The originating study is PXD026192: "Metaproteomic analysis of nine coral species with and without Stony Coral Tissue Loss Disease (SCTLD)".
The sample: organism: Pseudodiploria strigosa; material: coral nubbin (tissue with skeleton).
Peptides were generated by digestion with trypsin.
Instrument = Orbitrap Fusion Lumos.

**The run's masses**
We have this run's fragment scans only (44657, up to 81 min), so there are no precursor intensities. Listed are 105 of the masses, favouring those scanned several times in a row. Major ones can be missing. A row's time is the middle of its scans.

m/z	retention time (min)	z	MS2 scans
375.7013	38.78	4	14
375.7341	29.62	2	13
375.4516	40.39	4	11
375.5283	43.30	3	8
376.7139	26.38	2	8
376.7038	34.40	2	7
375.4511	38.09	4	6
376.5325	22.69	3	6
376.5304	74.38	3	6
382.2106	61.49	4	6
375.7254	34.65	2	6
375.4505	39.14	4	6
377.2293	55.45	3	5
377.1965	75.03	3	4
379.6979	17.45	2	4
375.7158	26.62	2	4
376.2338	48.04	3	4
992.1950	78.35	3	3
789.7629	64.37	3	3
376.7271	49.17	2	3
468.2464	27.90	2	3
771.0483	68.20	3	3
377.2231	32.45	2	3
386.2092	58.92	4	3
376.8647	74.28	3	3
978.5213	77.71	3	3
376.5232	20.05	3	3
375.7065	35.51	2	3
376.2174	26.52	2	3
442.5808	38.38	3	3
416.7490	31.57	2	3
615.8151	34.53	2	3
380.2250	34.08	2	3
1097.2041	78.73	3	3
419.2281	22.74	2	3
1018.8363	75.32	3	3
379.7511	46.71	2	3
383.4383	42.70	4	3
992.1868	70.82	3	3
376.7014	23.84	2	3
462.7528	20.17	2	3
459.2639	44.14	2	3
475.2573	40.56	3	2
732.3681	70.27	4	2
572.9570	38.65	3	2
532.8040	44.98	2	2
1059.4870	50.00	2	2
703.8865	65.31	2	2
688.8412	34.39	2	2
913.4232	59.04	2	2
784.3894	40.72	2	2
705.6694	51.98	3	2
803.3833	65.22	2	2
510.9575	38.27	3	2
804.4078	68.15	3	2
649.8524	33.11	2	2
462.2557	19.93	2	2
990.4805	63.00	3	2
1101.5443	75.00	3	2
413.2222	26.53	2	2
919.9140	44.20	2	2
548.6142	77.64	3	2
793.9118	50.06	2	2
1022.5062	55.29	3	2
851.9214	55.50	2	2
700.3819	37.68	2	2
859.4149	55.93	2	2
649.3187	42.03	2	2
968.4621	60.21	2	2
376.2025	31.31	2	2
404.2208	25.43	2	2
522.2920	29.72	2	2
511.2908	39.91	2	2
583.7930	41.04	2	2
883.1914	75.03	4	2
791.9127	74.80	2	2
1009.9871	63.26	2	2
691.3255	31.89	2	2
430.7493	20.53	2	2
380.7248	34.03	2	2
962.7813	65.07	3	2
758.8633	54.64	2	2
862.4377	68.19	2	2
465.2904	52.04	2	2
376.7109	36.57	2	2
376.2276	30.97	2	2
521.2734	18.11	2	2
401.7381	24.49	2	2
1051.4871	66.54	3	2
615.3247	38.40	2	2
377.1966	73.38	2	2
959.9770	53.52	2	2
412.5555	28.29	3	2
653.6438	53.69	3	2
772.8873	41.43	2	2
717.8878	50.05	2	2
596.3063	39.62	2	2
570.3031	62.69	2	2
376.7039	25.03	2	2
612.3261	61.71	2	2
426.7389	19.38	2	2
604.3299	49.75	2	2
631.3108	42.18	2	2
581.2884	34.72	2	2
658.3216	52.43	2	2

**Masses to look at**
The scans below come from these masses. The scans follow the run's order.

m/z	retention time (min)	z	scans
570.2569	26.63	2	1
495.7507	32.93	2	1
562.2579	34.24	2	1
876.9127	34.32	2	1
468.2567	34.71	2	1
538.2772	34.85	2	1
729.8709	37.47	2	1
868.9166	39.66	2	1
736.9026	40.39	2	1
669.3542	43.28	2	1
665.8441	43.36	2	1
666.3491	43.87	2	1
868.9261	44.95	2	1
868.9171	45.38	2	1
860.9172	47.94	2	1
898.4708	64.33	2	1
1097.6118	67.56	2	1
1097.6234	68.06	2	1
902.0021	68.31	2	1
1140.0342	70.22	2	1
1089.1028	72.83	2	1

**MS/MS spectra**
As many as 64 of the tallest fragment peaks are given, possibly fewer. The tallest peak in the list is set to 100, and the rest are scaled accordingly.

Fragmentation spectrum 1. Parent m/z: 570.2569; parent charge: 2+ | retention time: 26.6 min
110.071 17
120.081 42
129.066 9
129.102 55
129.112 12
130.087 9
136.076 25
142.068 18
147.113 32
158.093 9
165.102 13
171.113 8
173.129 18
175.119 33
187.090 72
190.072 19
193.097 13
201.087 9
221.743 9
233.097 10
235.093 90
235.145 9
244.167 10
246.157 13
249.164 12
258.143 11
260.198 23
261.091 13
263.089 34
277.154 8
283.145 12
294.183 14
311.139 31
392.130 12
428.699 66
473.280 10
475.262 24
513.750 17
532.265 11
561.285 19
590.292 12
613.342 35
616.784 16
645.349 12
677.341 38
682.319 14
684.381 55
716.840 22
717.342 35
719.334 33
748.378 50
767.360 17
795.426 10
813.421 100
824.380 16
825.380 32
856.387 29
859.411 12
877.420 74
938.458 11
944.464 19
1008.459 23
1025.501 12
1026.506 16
Suggested sequence: MMEAGM(ox)NIAR
Posterior probability: 0.99
Fragment ions: y1 (175.119), y2 (246.157), y4 (473.280), y6 (677.341), y7 (748.378), y8 (877.420), y9 (1008.459), b2 (263.089), b3 (392.130), y1-17 (158.093), y6-64 (613.342), y7-64 (684.381), y8-64 (813.421), y8-18 (859.411), y9-64 (944.464), a2 (235.093)

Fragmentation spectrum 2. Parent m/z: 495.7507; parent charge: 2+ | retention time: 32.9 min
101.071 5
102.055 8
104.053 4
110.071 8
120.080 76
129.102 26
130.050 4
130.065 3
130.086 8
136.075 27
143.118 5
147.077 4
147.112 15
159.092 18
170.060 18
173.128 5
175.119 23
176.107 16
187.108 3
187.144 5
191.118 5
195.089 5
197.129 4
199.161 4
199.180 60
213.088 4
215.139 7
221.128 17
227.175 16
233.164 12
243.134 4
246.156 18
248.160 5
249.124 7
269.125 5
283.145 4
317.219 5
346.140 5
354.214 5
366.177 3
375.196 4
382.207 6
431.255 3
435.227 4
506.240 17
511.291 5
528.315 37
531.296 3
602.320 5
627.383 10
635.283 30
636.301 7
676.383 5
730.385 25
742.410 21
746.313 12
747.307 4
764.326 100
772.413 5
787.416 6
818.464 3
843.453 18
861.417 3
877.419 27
Suggested sequence: LLEEMEAR
Posterior probability: 0.99
Fragment ions: y1 (175.119), y2 (246.156), y3 (375.196), y4 (506.240), y5 (635.283), y6 (764.326), b2 (227.175), y6-18 (746.313), y6-17 (747.307), a2 (199.180), immonium E (102.055), immonium M (104.053)

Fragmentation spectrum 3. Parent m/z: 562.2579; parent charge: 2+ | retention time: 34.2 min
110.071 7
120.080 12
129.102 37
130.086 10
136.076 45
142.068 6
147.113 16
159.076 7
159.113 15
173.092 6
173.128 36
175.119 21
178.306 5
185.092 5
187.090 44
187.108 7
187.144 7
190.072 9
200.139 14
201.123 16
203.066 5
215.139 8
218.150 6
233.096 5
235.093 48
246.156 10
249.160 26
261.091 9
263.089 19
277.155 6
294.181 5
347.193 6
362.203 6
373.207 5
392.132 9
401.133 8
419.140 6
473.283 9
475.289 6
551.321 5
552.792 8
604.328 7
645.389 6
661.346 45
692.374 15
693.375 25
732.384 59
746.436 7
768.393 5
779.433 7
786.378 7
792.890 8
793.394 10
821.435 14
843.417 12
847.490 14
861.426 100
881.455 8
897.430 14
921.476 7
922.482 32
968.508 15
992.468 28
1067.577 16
Against scan 1, the neutral mass is about 16.00 Da lighter. The peaks in common include scan 1's b2, b3, y1, y2 and y4. Shifted by that mass: that scan's y6 to 661.346, y7 to 732.384, y8 to 861.426, y9 to 992.468.
Suggested sequence: MMEAGMNIAR
Posterior probability: 0.99
Fragment ions: y1 (175.119), y2 (246.156), y4 (473.283), y5 (604.328), y6 (661.346), y7 (732.384), y8 (861.426), y9 (992.468), b2 (263.089), b3 (392.132), y8-18 (843.417), a2 (235.093)

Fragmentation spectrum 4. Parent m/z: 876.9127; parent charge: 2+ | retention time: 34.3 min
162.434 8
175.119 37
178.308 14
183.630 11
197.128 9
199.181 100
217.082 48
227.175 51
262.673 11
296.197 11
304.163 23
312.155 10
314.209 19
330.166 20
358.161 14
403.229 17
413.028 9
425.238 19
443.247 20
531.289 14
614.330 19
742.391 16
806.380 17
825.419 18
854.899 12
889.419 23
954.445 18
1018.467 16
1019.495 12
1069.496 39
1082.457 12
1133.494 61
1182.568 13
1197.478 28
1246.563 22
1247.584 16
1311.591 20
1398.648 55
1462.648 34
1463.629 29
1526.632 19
Suggested sequence: IISEIDEM(ox)QM(ox)QVER
Posterior probability: 0.99
Fragment ions: y1 (175.119), y2 (304.163), y3 (403.229), y4 (531.289), y6 (806.380), y8 (1082.457), y9 (1197.478), y12 (1526.632), b2 (227.175), b3 (314.209), b4 (443.247), y7-64 (889.419), y10-64 (1246.563), y12-64 (1462.648), b3-18 (296.197), b4-18 (425.238), a2 (199.181), int(SE) (217.082), int(ISE-18) (312.155), int(ISE) (330.166), int(EID) (358.161)

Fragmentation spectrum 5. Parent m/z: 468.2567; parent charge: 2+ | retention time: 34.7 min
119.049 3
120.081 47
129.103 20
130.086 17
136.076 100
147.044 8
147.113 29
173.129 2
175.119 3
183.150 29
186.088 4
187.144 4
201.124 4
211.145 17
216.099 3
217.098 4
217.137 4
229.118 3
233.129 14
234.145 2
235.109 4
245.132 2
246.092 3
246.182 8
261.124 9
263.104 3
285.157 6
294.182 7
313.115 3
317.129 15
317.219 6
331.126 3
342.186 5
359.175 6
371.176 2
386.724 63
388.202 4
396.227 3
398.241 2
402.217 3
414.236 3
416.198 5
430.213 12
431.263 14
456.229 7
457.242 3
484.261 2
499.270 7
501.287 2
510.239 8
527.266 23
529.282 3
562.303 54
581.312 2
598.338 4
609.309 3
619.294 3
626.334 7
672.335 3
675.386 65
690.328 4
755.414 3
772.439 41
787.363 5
Suggested sequence: YPLMNAVK
Posterior probability: 0.99
Fragment ions: y1 (147.113), y2 (246.182), y3 (317.219), y4 (431.263), y5 (562.303), y6 (675.386), y7 (772.439), y7^2+ (386.724), b2 (261.124), b5 (619.294), b6 (690.328), y1-18 (129.103), y1-17 (130.086), y4-17 (414.236), y7-17 (755.414), a2 (233.129), int(PL-28) (183.150), int(NA) (186.088), int(PL) (211.145), int(LM-28) (217.137), int(LM) (245.132), int(MN) (246.092), int(NAV) (285.157), int(MNA) (317.129), int(PLM) (342.186), int(LMN) (359.175), int(MNAV) (416.198), int(LMNA) (430.213), int(PLMN) (456.229), int(PLMNA) (527.266), int(PLMNAV) (626.334), immonium Y (136.076)

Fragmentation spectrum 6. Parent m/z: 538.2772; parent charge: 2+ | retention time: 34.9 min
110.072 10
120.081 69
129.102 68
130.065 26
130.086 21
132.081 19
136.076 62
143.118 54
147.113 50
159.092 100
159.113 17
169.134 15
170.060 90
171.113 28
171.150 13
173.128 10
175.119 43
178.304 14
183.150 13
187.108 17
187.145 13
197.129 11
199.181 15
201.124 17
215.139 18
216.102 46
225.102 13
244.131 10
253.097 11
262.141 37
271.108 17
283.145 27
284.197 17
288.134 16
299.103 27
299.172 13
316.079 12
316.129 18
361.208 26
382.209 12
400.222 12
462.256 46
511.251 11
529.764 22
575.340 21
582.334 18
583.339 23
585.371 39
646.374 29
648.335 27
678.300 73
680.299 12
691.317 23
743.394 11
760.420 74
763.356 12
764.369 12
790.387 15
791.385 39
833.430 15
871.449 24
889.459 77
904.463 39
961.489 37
Suggested sequence: WENALTVDK
Posterior probability: 0.99
Fragment ions: y1 (147.113), y2 (262.141), y3 (361.208), y4 (462.256), y5 (575.340), y6 (646.374), y7 (760.420), y8 (889.459), b2 (316.129), y1-18 (129.102), y1-17 (130.086), y2-18 (244.131), y7-17 (743.394), y8-18 (871.449), a2 (288.134), precursor-17^2+ (529.764), int(NAL) (299.172), int(NALT) (400.222), immonium W (159.092)

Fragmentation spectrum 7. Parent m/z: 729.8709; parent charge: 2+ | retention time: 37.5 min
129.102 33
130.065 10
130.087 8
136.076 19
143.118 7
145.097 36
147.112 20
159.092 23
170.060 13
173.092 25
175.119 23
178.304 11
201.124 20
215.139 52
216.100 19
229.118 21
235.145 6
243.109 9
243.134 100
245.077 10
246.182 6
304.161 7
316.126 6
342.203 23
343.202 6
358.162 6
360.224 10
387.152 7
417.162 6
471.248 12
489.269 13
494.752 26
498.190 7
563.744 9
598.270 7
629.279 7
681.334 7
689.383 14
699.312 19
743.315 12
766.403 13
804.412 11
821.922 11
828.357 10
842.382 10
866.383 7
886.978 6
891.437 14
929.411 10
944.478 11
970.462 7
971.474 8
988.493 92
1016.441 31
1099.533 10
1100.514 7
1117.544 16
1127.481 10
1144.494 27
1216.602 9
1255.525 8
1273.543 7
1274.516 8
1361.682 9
Suggested sequence: LEVEPSDSIENVK
Posterior probability: 0.99
Fragment ions: y1 (147.112), y2 (246.182), y3 (360.224), y4 (489.269), y6 (689.383), y7 (804.412), y8 (891.437), y9 (988.493), y9^2+ (494.752), y10 (1117.544), y11 (1216.602), b2 (243.134), b3 (342.203), b4 (471.248), b9 (970.462), b10 (1099.533), y1-18 (129.102), y1-17 (130.087), y3-17 (343.202), y9-17 (971.474), y10-17 (1100.514), a2 (215.139), int(SI) (201.124), int(EV) (229.118), int(EVE) (358.162), int(PSDS) (387.152), int(PSDSIE) (629.279)

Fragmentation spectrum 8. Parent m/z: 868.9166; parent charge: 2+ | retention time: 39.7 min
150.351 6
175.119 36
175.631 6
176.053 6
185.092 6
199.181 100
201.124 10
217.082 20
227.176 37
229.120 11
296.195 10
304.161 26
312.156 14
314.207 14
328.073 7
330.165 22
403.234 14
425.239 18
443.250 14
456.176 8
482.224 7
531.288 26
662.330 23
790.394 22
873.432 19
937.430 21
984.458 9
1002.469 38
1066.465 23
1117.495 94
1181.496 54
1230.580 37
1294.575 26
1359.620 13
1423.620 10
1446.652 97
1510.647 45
Compared with scan 4, this peptide measures about 15.99 Da lighter. Shared peaks include scan 4's b2, b3, b4, y1, y2, y3 and y4. Moved by the same mass: that scan's y6 to 790.394, y8 to 1066.465, y9 to 1181.496, y12 to 1510.647.
Suggested sequence: IISEIDEM(ox)QMQVER
Posterior probability: 0.99
Fragment ions: y1 (175.119), y2 (304.161), y3 (403.234), y4 (531.288), y5 (662.330), y6 (790.394), y7 (937.430), y8 (1066.465), y9 (1181.496), y10 (1294.575), y11 (1423.620), y12 (1510.647), b2 (227.176), b3 (314.207), b4 (443.250), y8-64 (1002.469), y9-64 (1117.495), y10-64 (1230.580), y11-64 (1359.620), y12-64 (1446.652), b3-18 (296.195), b4-18 (425.239), a2 (199.181), int(IS) (201.124), int(SE) (217.082), int(ID) (229.120), int(ISE-18) (312.156), int(ISE) (330.165)

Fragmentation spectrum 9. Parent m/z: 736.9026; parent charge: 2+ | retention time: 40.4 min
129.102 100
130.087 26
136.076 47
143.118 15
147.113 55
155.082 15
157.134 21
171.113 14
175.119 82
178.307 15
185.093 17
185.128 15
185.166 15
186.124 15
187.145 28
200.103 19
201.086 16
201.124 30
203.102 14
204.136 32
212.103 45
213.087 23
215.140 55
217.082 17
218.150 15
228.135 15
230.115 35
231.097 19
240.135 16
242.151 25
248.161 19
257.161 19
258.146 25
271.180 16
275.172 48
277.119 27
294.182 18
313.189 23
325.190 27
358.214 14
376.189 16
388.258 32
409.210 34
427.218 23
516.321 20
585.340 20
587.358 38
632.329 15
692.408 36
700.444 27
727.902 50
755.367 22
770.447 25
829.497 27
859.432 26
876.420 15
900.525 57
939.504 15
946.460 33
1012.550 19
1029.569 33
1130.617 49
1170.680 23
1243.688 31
Suggested sequence: QTLTEAEIAQLQK
Posterior probability: 0.99
Fragment ions: y1 (147.113), y2 (275.172), y3 (388.258), y4 (516.321), y5 (587.358), y6 (700.444), y7 (829.497), y8 (900.525), y9 (1029.569), y10 (1130.617), y11 (1243.688), b2 (230.115), y1-18 (129.102), y1-17 (130.087), y2-17 (258.146), y9-17 (1012.550), b2-18 (212.103), b2-17 (213.087), b3-18 (325.190), b4-17 (427.218), b7-18 (755.367), b9-18 (939.504), precursor-18^2+ (727.902), int(IAQ) (313.189)

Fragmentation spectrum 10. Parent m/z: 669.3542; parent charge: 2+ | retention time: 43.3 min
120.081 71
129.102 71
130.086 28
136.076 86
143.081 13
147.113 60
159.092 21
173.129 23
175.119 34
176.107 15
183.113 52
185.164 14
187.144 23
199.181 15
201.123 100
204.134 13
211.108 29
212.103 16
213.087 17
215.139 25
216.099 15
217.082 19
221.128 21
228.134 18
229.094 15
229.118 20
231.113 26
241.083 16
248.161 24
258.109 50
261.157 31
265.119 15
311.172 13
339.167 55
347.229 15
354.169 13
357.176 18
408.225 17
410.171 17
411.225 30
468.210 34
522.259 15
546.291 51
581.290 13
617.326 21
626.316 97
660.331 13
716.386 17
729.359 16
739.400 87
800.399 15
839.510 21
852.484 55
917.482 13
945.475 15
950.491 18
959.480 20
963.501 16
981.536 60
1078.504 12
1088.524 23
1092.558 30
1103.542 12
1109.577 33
Suggested sequence: EVQELLSQYTK
Posterior probability: 0.99
Fragment ions: y1 (147.113), y2 (248.161), y3 (411.225), y5 (626.316), y6 (739.400), y7 (852.484), y8 (981.536), y9 (1109.577), b2 (229.118), b3 (357.176), y1-18 (129.102), y1-17 (130.086), y4-17 (522.259), y9-17 (1092.558), y9-18^2+ (546.291), b2-18 (211.108), b3-18 (339.167), b4-18 (468.210), b5-18 (581.290), a2 (201.123), int(SQ) (216.099), int(VQ) (228.134), int(QE) (258.109), int(YT) (265.119), immonium Y (136.076)

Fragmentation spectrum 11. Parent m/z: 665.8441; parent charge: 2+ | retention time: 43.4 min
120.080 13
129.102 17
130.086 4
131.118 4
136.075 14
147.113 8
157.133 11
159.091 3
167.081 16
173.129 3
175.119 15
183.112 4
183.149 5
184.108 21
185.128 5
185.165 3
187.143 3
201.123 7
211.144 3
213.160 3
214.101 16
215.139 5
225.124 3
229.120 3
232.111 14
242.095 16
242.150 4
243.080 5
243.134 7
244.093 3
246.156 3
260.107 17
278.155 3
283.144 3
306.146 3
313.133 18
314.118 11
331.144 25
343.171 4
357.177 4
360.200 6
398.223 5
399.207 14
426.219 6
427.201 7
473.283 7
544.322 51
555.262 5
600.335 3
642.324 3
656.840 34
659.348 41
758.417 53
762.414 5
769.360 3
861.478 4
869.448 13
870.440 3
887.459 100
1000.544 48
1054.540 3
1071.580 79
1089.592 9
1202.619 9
Suggested sequence: QMAIEVDALNAR
Posterior probability: 0.99
Fragment ions: y1 (175.119), y2 (246.156), y3 (360.200), y4 (473.283), y5 (544.322), y6 (659.348), y7 (758.417), y8 (887.459), y9 (1000.544), y10 (1071.580), y11 (1202.619), b2 (260.107), b3 (331.144), y3-17 (343.171), y6-17 (642.324), y8-18 (869.448), y8-17 (870.440), b2-18 (242.095), b2-17 (243.080), b3-18 (313.133), b3-17 (314.118), b4-18 (426.219), b4-17 (427.201), b5-18 (555.262), b7-18 (769.360), a2 (232.111), precursor-18^2+ (656.840), int(AI-28) (157.133), int(AI) (185.128), int(EV-28) (201.123), int(IE-28) (215.139), int(IE-18) (225.124), int(EV) (229.120), int(IE) (243.134)

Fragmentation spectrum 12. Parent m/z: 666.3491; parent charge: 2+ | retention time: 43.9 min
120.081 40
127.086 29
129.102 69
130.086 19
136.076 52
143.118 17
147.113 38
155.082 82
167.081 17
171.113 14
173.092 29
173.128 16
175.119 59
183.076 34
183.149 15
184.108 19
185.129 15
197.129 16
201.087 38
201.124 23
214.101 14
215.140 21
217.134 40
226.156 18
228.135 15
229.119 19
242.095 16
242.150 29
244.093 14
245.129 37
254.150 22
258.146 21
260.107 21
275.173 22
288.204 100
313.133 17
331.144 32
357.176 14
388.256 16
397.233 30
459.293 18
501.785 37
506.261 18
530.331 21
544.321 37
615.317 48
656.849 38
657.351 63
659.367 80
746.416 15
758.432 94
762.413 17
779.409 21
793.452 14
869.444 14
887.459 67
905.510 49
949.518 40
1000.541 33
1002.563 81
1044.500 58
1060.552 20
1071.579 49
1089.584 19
Suggested sequence: QMAIEVDALNAR selected as M+1
Posterior probability: 0.80
Fragment ions: y1 (175.119), y5 (544.321), y8 (887.459), y9 (1000.541), y10 (1071.579), b2 (260.107), b3 (331.144), y8-18 (869.444), b2-18 (242.095), b3-18 (313.133)

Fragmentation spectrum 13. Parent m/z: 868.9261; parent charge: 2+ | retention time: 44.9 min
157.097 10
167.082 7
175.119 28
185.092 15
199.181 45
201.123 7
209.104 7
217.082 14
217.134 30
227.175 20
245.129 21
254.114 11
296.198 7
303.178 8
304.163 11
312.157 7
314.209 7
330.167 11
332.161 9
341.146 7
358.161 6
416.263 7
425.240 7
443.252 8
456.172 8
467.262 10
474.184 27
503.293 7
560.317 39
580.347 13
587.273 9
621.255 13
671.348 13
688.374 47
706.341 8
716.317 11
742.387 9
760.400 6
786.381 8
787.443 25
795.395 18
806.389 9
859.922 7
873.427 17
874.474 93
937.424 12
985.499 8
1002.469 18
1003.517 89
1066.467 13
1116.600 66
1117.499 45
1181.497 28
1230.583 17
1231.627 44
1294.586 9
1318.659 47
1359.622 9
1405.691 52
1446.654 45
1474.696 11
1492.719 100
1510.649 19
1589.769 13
The same precursor as scan 8, but 5 min later. A modification may sit on another residue here, which would move the fragments between the two sites. Recurring here: that scan's b4, y1, y2, y7, y8, y9, y10 and y12.
Suggested sequence: IISEIDEMQM(ox)QVER
Posterior probability: 0.80
Lower-ranked matches: IISEIDEM(ox)QMQVER (prob. 0.05)
Too few site-determining ions to place the modification firmly.
Fragment ions (top candidate): y1 (175.119), y2 (304.163), y6 (806.389), y7 (937.424), y8 (1066.467), y9 (1181.497), y10 (1294.586), y12 (1510.649), b2 (227.175), b3 (314.209), b4 (443.252), y6-64 (742.387), y7-64 (873.427), y8-64 (1002.469), y9-64 (1117.499), y10-64 (1230.583), y11-64 (1359.622), y12-64 (1446.654), b3-18 (296.198), b4-18 (425.240), a2 (199.181), precursor-18^2+ (859.922)

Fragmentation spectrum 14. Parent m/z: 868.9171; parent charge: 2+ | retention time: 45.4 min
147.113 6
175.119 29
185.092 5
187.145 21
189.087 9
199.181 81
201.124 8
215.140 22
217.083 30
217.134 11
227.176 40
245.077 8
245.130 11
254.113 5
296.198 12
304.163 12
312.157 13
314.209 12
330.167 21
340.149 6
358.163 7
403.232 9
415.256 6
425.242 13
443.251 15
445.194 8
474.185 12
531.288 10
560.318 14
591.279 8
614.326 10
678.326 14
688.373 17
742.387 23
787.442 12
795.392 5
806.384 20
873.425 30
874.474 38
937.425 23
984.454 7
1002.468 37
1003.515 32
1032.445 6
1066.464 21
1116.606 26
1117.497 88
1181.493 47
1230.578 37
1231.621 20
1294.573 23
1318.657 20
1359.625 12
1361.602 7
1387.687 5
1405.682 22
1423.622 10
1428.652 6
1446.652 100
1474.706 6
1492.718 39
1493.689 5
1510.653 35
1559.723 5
The same precursor as scan 8, but 6 min later. A modification may sit on another residue here, which would move the fragments between the two sites. Shared peaks include that scan's y3, y4, y7, y8, y9, y10, y11 and y12.
Suggested sequence: IISEIDEMQM(ox)QVER
Posterior probability: 0.99
Fragment ions: y1 (175.119), y2 (304.163), y3 (403.232), y4 (531.288), y5 (678.326), y6 (806.384), y7 (937.425), y8 (1066.464), y9 (1181.493), y10 (1294.573), y11 (1423.622), y12 (1510.653), b2 (227.176), b3 (314.209), b4 (443.251), y5-64 (614.326), y6-64 (742.387), y7-64 (873.425), y8-64 (1002.468), y9-64 (1117.497), y10-64 (1230.578), y11-64 (1359.625), y12-64 (1446.652), b3-18 (296.198), b4-18 (425.242), a2 (199.181), a4 (415.256), int(ISE-18) (312.157), int(ISE) (330.167), int(EID-18) (340.149), int(EID) (358.163), int(SEID) (445.194)

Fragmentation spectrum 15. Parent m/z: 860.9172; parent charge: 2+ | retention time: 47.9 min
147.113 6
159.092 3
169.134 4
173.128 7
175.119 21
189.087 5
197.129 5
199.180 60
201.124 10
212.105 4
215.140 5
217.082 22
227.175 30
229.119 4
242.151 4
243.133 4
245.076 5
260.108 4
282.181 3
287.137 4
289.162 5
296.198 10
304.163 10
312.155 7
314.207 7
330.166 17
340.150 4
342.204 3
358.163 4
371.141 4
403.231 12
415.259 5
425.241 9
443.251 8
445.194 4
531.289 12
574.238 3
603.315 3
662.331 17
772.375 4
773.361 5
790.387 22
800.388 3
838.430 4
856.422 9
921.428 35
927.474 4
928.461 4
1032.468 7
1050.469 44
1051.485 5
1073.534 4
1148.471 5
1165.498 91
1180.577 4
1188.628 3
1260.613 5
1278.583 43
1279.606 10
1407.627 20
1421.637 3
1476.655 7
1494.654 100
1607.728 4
Against scan 8, this peptide measures about 16.00 Da lighter. Recurring here: that scan's b3, b4, y1, y2, y3, y4, y5 and y6. Shifted by that mass: scan 8's y7 to 921.428, y8 to 1050.469, y9 to 1165.498, y10 to 1278.583, y11 to 1407.627.
Suggested sequence: IISEIDEMQMQVER
Posterior probability: 0.99
Fragment ions: y1 (175.119), y2 (304.163), y3 (403.231), y4 (531.289), y5 (662.331), y6 (790.387), y7 (921.428), y8 (1050.469), y9 (1165.498), y10 (1278.583), y11 (1407.627), y12 (1494.654), y13 (1607.728), b2 (227.175), b3 (314.207), b4 (443.251), y2-17 (287.137), y6-18 (772.375), y6-17 (773.361), y8-18 (1032.468), y9-17 (1148.471), y12-18 (1476.655), b3-18 (296.198), b4-18 (425.241), a2 (199.180), int(IS-28) (173.128), int(SE-28) (189.087), int(IS) (201.124), int(EI-28) (215.140), int(SE) (217.082), int(ID) (229.119), int(EI) (243.133), int(DE) (245.076), int(MQ) (260.108), int(ISE-18) (312.155), int(ISE) (330.166), int(EID-18) (340.150), int(EID) (358.163), int(SEID) (445.194)

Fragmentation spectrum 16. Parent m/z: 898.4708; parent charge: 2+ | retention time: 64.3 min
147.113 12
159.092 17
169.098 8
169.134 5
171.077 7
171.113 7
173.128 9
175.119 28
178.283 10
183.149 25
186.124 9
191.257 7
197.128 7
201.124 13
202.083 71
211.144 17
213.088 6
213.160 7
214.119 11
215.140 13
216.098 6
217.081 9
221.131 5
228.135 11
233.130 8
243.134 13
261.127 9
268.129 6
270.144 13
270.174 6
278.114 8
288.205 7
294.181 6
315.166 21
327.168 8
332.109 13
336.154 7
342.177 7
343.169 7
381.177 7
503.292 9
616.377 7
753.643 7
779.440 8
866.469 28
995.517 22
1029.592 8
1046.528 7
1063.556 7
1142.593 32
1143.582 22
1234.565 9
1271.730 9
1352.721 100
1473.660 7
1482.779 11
Suggested sequence: SNLEPLFESYITNLR
Posterior probability: 0.99
Fragment ions: y1 (175.119), y2 (288.205), y4 (503.292), y5 (616.377), y6 (779.440), y7 (866.469), y8 (995.517), y9 (1142.593), y11 (1352.721), b2 (202.083), b3 (315.166), int(PL-28) (183.149), int(IT-18) (197.128), int(PL) (211.144), int(IT) (215.140), int(TN) (216.098), int(ES) (217.081), int(NL) (228.135), int(LE) (243.134)

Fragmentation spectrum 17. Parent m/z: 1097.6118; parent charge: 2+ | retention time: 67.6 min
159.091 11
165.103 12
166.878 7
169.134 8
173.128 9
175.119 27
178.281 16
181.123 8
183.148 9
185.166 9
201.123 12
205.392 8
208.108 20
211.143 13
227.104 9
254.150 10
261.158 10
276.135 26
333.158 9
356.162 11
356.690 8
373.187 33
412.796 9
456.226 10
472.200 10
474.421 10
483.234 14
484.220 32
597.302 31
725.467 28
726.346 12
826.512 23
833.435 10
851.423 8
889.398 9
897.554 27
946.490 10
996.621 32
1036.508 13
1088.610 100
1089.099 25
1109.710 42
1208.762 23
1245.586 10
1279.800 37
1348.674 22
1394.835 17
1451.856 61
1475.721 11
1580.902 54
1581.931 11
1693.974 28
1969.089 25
Suggested sequence: QPFQVEGDAIIVATPINILR
Posterior probability: 0.90
Fragment ions: y1 (175.119), y6 (725.467), y7 (826.512), y8 (897.554), y9 (996.621), y10 (1109.710), y16 (1693.974), y18 (1969.089), b3 (373.187), b2-18 (208.108), b3-17 (356.162), b4-18 (483.234), b4-17 (484.220), precursor-18^2+ (1088.610), precursor-17^2+ (1089.099), int(PI-28) (183.148), int(PI) (211.143), int(FQ) (276.135)

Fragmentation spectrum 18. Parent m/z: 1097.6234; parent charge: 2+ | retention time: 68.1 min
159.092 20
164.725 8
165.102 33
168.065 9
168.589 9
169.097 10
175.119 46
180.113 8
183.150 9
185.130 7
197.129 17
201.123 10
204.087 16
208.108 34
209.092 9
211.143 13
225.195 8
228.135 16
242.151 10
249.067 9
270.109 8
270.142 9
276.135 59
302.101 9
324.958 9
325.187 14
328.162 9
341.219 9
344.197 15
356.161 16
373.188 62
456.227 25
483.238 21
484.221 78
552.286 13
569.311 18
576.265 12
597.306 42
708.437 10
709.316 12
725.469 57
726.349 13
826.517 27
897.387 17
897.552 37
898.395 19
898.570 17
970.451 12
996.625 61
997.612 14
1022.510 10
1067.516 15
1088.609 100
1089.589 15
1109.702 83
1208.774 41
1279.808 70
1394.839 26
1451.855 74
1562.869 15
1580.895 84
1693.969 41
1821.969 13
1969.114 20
The same precursor as scan 17 and at about the same time. The peaks in common include that scan's y1, y6, y7, y8, y9, y10, y16 and y18.
Suggested sequence: QPFQVEGDAIIVATPINILR
Posterior probability: 0.90
Fragment ions: y1 (175.119), y6 (725.469), y7 (826.517), y8 (897.552), y9 (996.625), y10 (1109.702), y16 (1693.969), y18 (1969.114), b3 (373.188), y6-17 (708.437), b2-18 (208.108), b2-17 (209.092), b3-17 (356.161), b4-18 (483.238), b4-17 (484.221), b10-18 (1067.516), precursor-18^2+ (1088.609), int(PI-28) (183.150), int(AI) (185.130), int(PI) (211.143), int(QV) (228.135), int(FQ) (276.135), int(EGD) (302.101), int(PIN) (325.187), int(INI) (341.219)

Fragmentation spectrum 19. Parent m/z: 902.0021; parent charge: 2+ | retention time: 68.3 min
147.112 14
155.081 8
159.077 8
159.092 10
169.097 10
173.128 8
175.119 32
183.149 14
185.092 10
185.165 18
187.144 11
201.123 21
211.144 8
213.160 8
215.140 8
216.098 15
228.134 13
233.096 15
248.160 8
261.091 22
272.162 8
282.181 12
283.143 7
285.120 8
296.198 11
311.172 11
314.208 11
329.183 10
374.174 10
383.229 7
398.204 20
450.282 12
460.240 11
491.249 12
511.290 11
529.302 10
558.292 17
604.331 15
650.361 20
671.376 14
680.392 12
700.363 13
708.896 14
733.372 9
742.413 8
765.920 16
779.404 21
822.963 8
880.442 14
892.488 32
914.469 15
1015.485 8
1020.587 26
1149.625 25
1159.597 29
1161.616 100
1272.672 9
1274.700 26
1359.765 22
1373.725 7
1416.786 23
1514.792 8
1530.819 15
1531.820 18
Suggested sequence: LSQSLLPAIFELAGDTK
Posterior probability: 0.99
Fragment ions: y1 (147.112), y2 (248.160), y5 (491.249), y6 (604.331), y7 (733.372), y8 (880.442), y11 (1161.616), y12 (1274.700), b2 (201.123), b3 (329.183), b5 (529.302), b3-18 (311.172), b4-18 (398.204), b5-18 (511.290), a2 (173.128), int(LPA) (282.181), int(SLL-18) (296.198), int(SLL) (314.208), int(PAIFE) (558.292), int(PAIFEL) (671.376)

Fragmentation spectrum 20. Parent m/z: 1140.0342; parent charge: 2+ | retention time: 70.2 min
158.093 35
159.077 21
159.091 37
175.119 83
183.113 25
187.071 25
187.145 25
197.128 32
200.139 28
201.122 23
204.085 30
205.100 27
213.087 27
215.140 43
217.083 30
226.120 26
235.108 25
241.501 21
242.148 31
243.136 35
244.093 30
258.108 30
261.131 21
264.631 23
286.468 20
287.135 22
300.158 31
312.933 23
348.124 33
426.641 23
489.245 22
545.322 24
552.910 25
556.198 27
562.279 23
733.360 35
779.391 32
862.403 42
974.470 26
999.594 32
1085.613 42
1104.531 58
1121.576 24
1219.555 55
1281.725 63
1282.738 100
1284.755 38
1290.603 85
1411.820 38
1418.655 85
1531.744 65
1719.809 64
Suggested sequence: LEGEMSTLQADLEEMLNEAR
Posterior probability: 0.80
Lower-ranked matches: LEGEM(ox)ATLQADLEEMLNEAR (prob. 0.20)
More than one peptide fits the precursor and some of the fragments.
Fragment ions (top candidate): y1 (175.119), y4 (489.245), y6 (733.360), y7 (862.403), y9 (1104.531), y10 (1219.555), y11 (1290.603), y12 (1418.655), y13 (1531.744), y15 (1719.809), b2 (243.136), b3 (300.158), y1-17 (158.093), a2 (215.140), int(EMS) (348.124)

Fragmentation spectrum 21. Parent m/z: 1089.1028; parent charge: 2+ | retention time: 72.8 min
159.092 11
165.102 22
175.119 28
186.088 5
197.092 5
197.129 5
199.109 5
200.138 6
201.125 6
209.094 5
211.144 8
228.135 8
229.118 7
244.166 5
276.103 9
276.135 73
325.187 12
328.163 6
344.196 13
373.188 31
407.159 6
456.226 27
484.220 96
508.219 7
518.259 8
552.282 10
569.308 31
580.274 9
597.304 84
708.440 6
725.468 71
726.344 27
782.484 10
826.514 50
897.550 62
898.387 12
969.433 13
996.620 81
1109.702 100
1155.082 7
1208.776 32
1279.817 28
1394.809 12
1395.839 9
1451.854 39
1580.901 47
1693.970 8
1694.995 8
Against scan 17, the neutral mass is about 17.02 Da lighter. The peaks in common include scan 17's y1, y6, y7, y8, y9 and y10.
Suggested sequence: (pyro)-QPFQVEGDAIIVATPINILR
Posterior probability: 0.90
Fragment ions: y1 (175.119), y6 (725.468), y7 (826.514), y8 (897.550), y9 (996.620), y10 (1109.702), b2 (209.094), b4 (484.220), y6-17 (708.440), a3 (328.163), a4 (456.226), int(TP) (199.109), int(QV-28) (200.138), int(VE-28) (201.125), int(PI) (211.144), int(QV) (228.135), int(VE) (229.118), int(FQ) (276.135), int(PIN) (325.187), int(PFQ) (373.188)

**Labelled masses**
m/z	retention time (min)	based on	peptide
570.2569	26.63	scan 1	MMEAGM(ox)NIAR
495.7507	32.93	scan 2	LLEEMEAR
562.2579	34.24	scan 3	MMEAGMNIAR
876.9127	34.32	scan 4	IISEIDEM(ox)QM(ox)QVER
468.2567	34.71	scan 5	YPLMNAVK
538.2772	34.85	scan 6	WENALTVDK
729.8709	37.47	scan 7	LEVEPSDSIENVK
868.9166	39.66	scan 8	IISEIDEM(ox)QMQVER
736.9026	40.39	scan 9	QTLTEAEIAQLQK
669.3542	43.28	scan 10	EVQELLSQYTK
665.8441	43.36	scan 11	QMAIEVDALNAR
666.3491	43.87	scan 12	QMAIEVDALNAR selected as M+1 (uncertain)
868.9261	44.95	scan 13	IISEIDEMQM(ox)QVER (site uncertain)
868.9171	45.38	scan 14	IISEIDEMQM(ox)QVER
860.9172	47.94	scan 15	IISEIDEMQMQVER
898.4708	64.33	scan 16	SNLEPLFESYITNLR
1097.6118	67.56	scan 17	QPFQVEGDAIIVATPINILR
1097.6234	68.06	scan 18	QPFQVEGDAIIVATPINILR
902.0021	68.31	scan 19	LSQSLLPAIFELAGDTK
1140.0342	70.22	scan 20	LEGEMSTLQADLEEMLNEAR (uncertain)
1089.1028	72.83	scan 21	(pyro)-QPFQVEGDAIIVATPINILR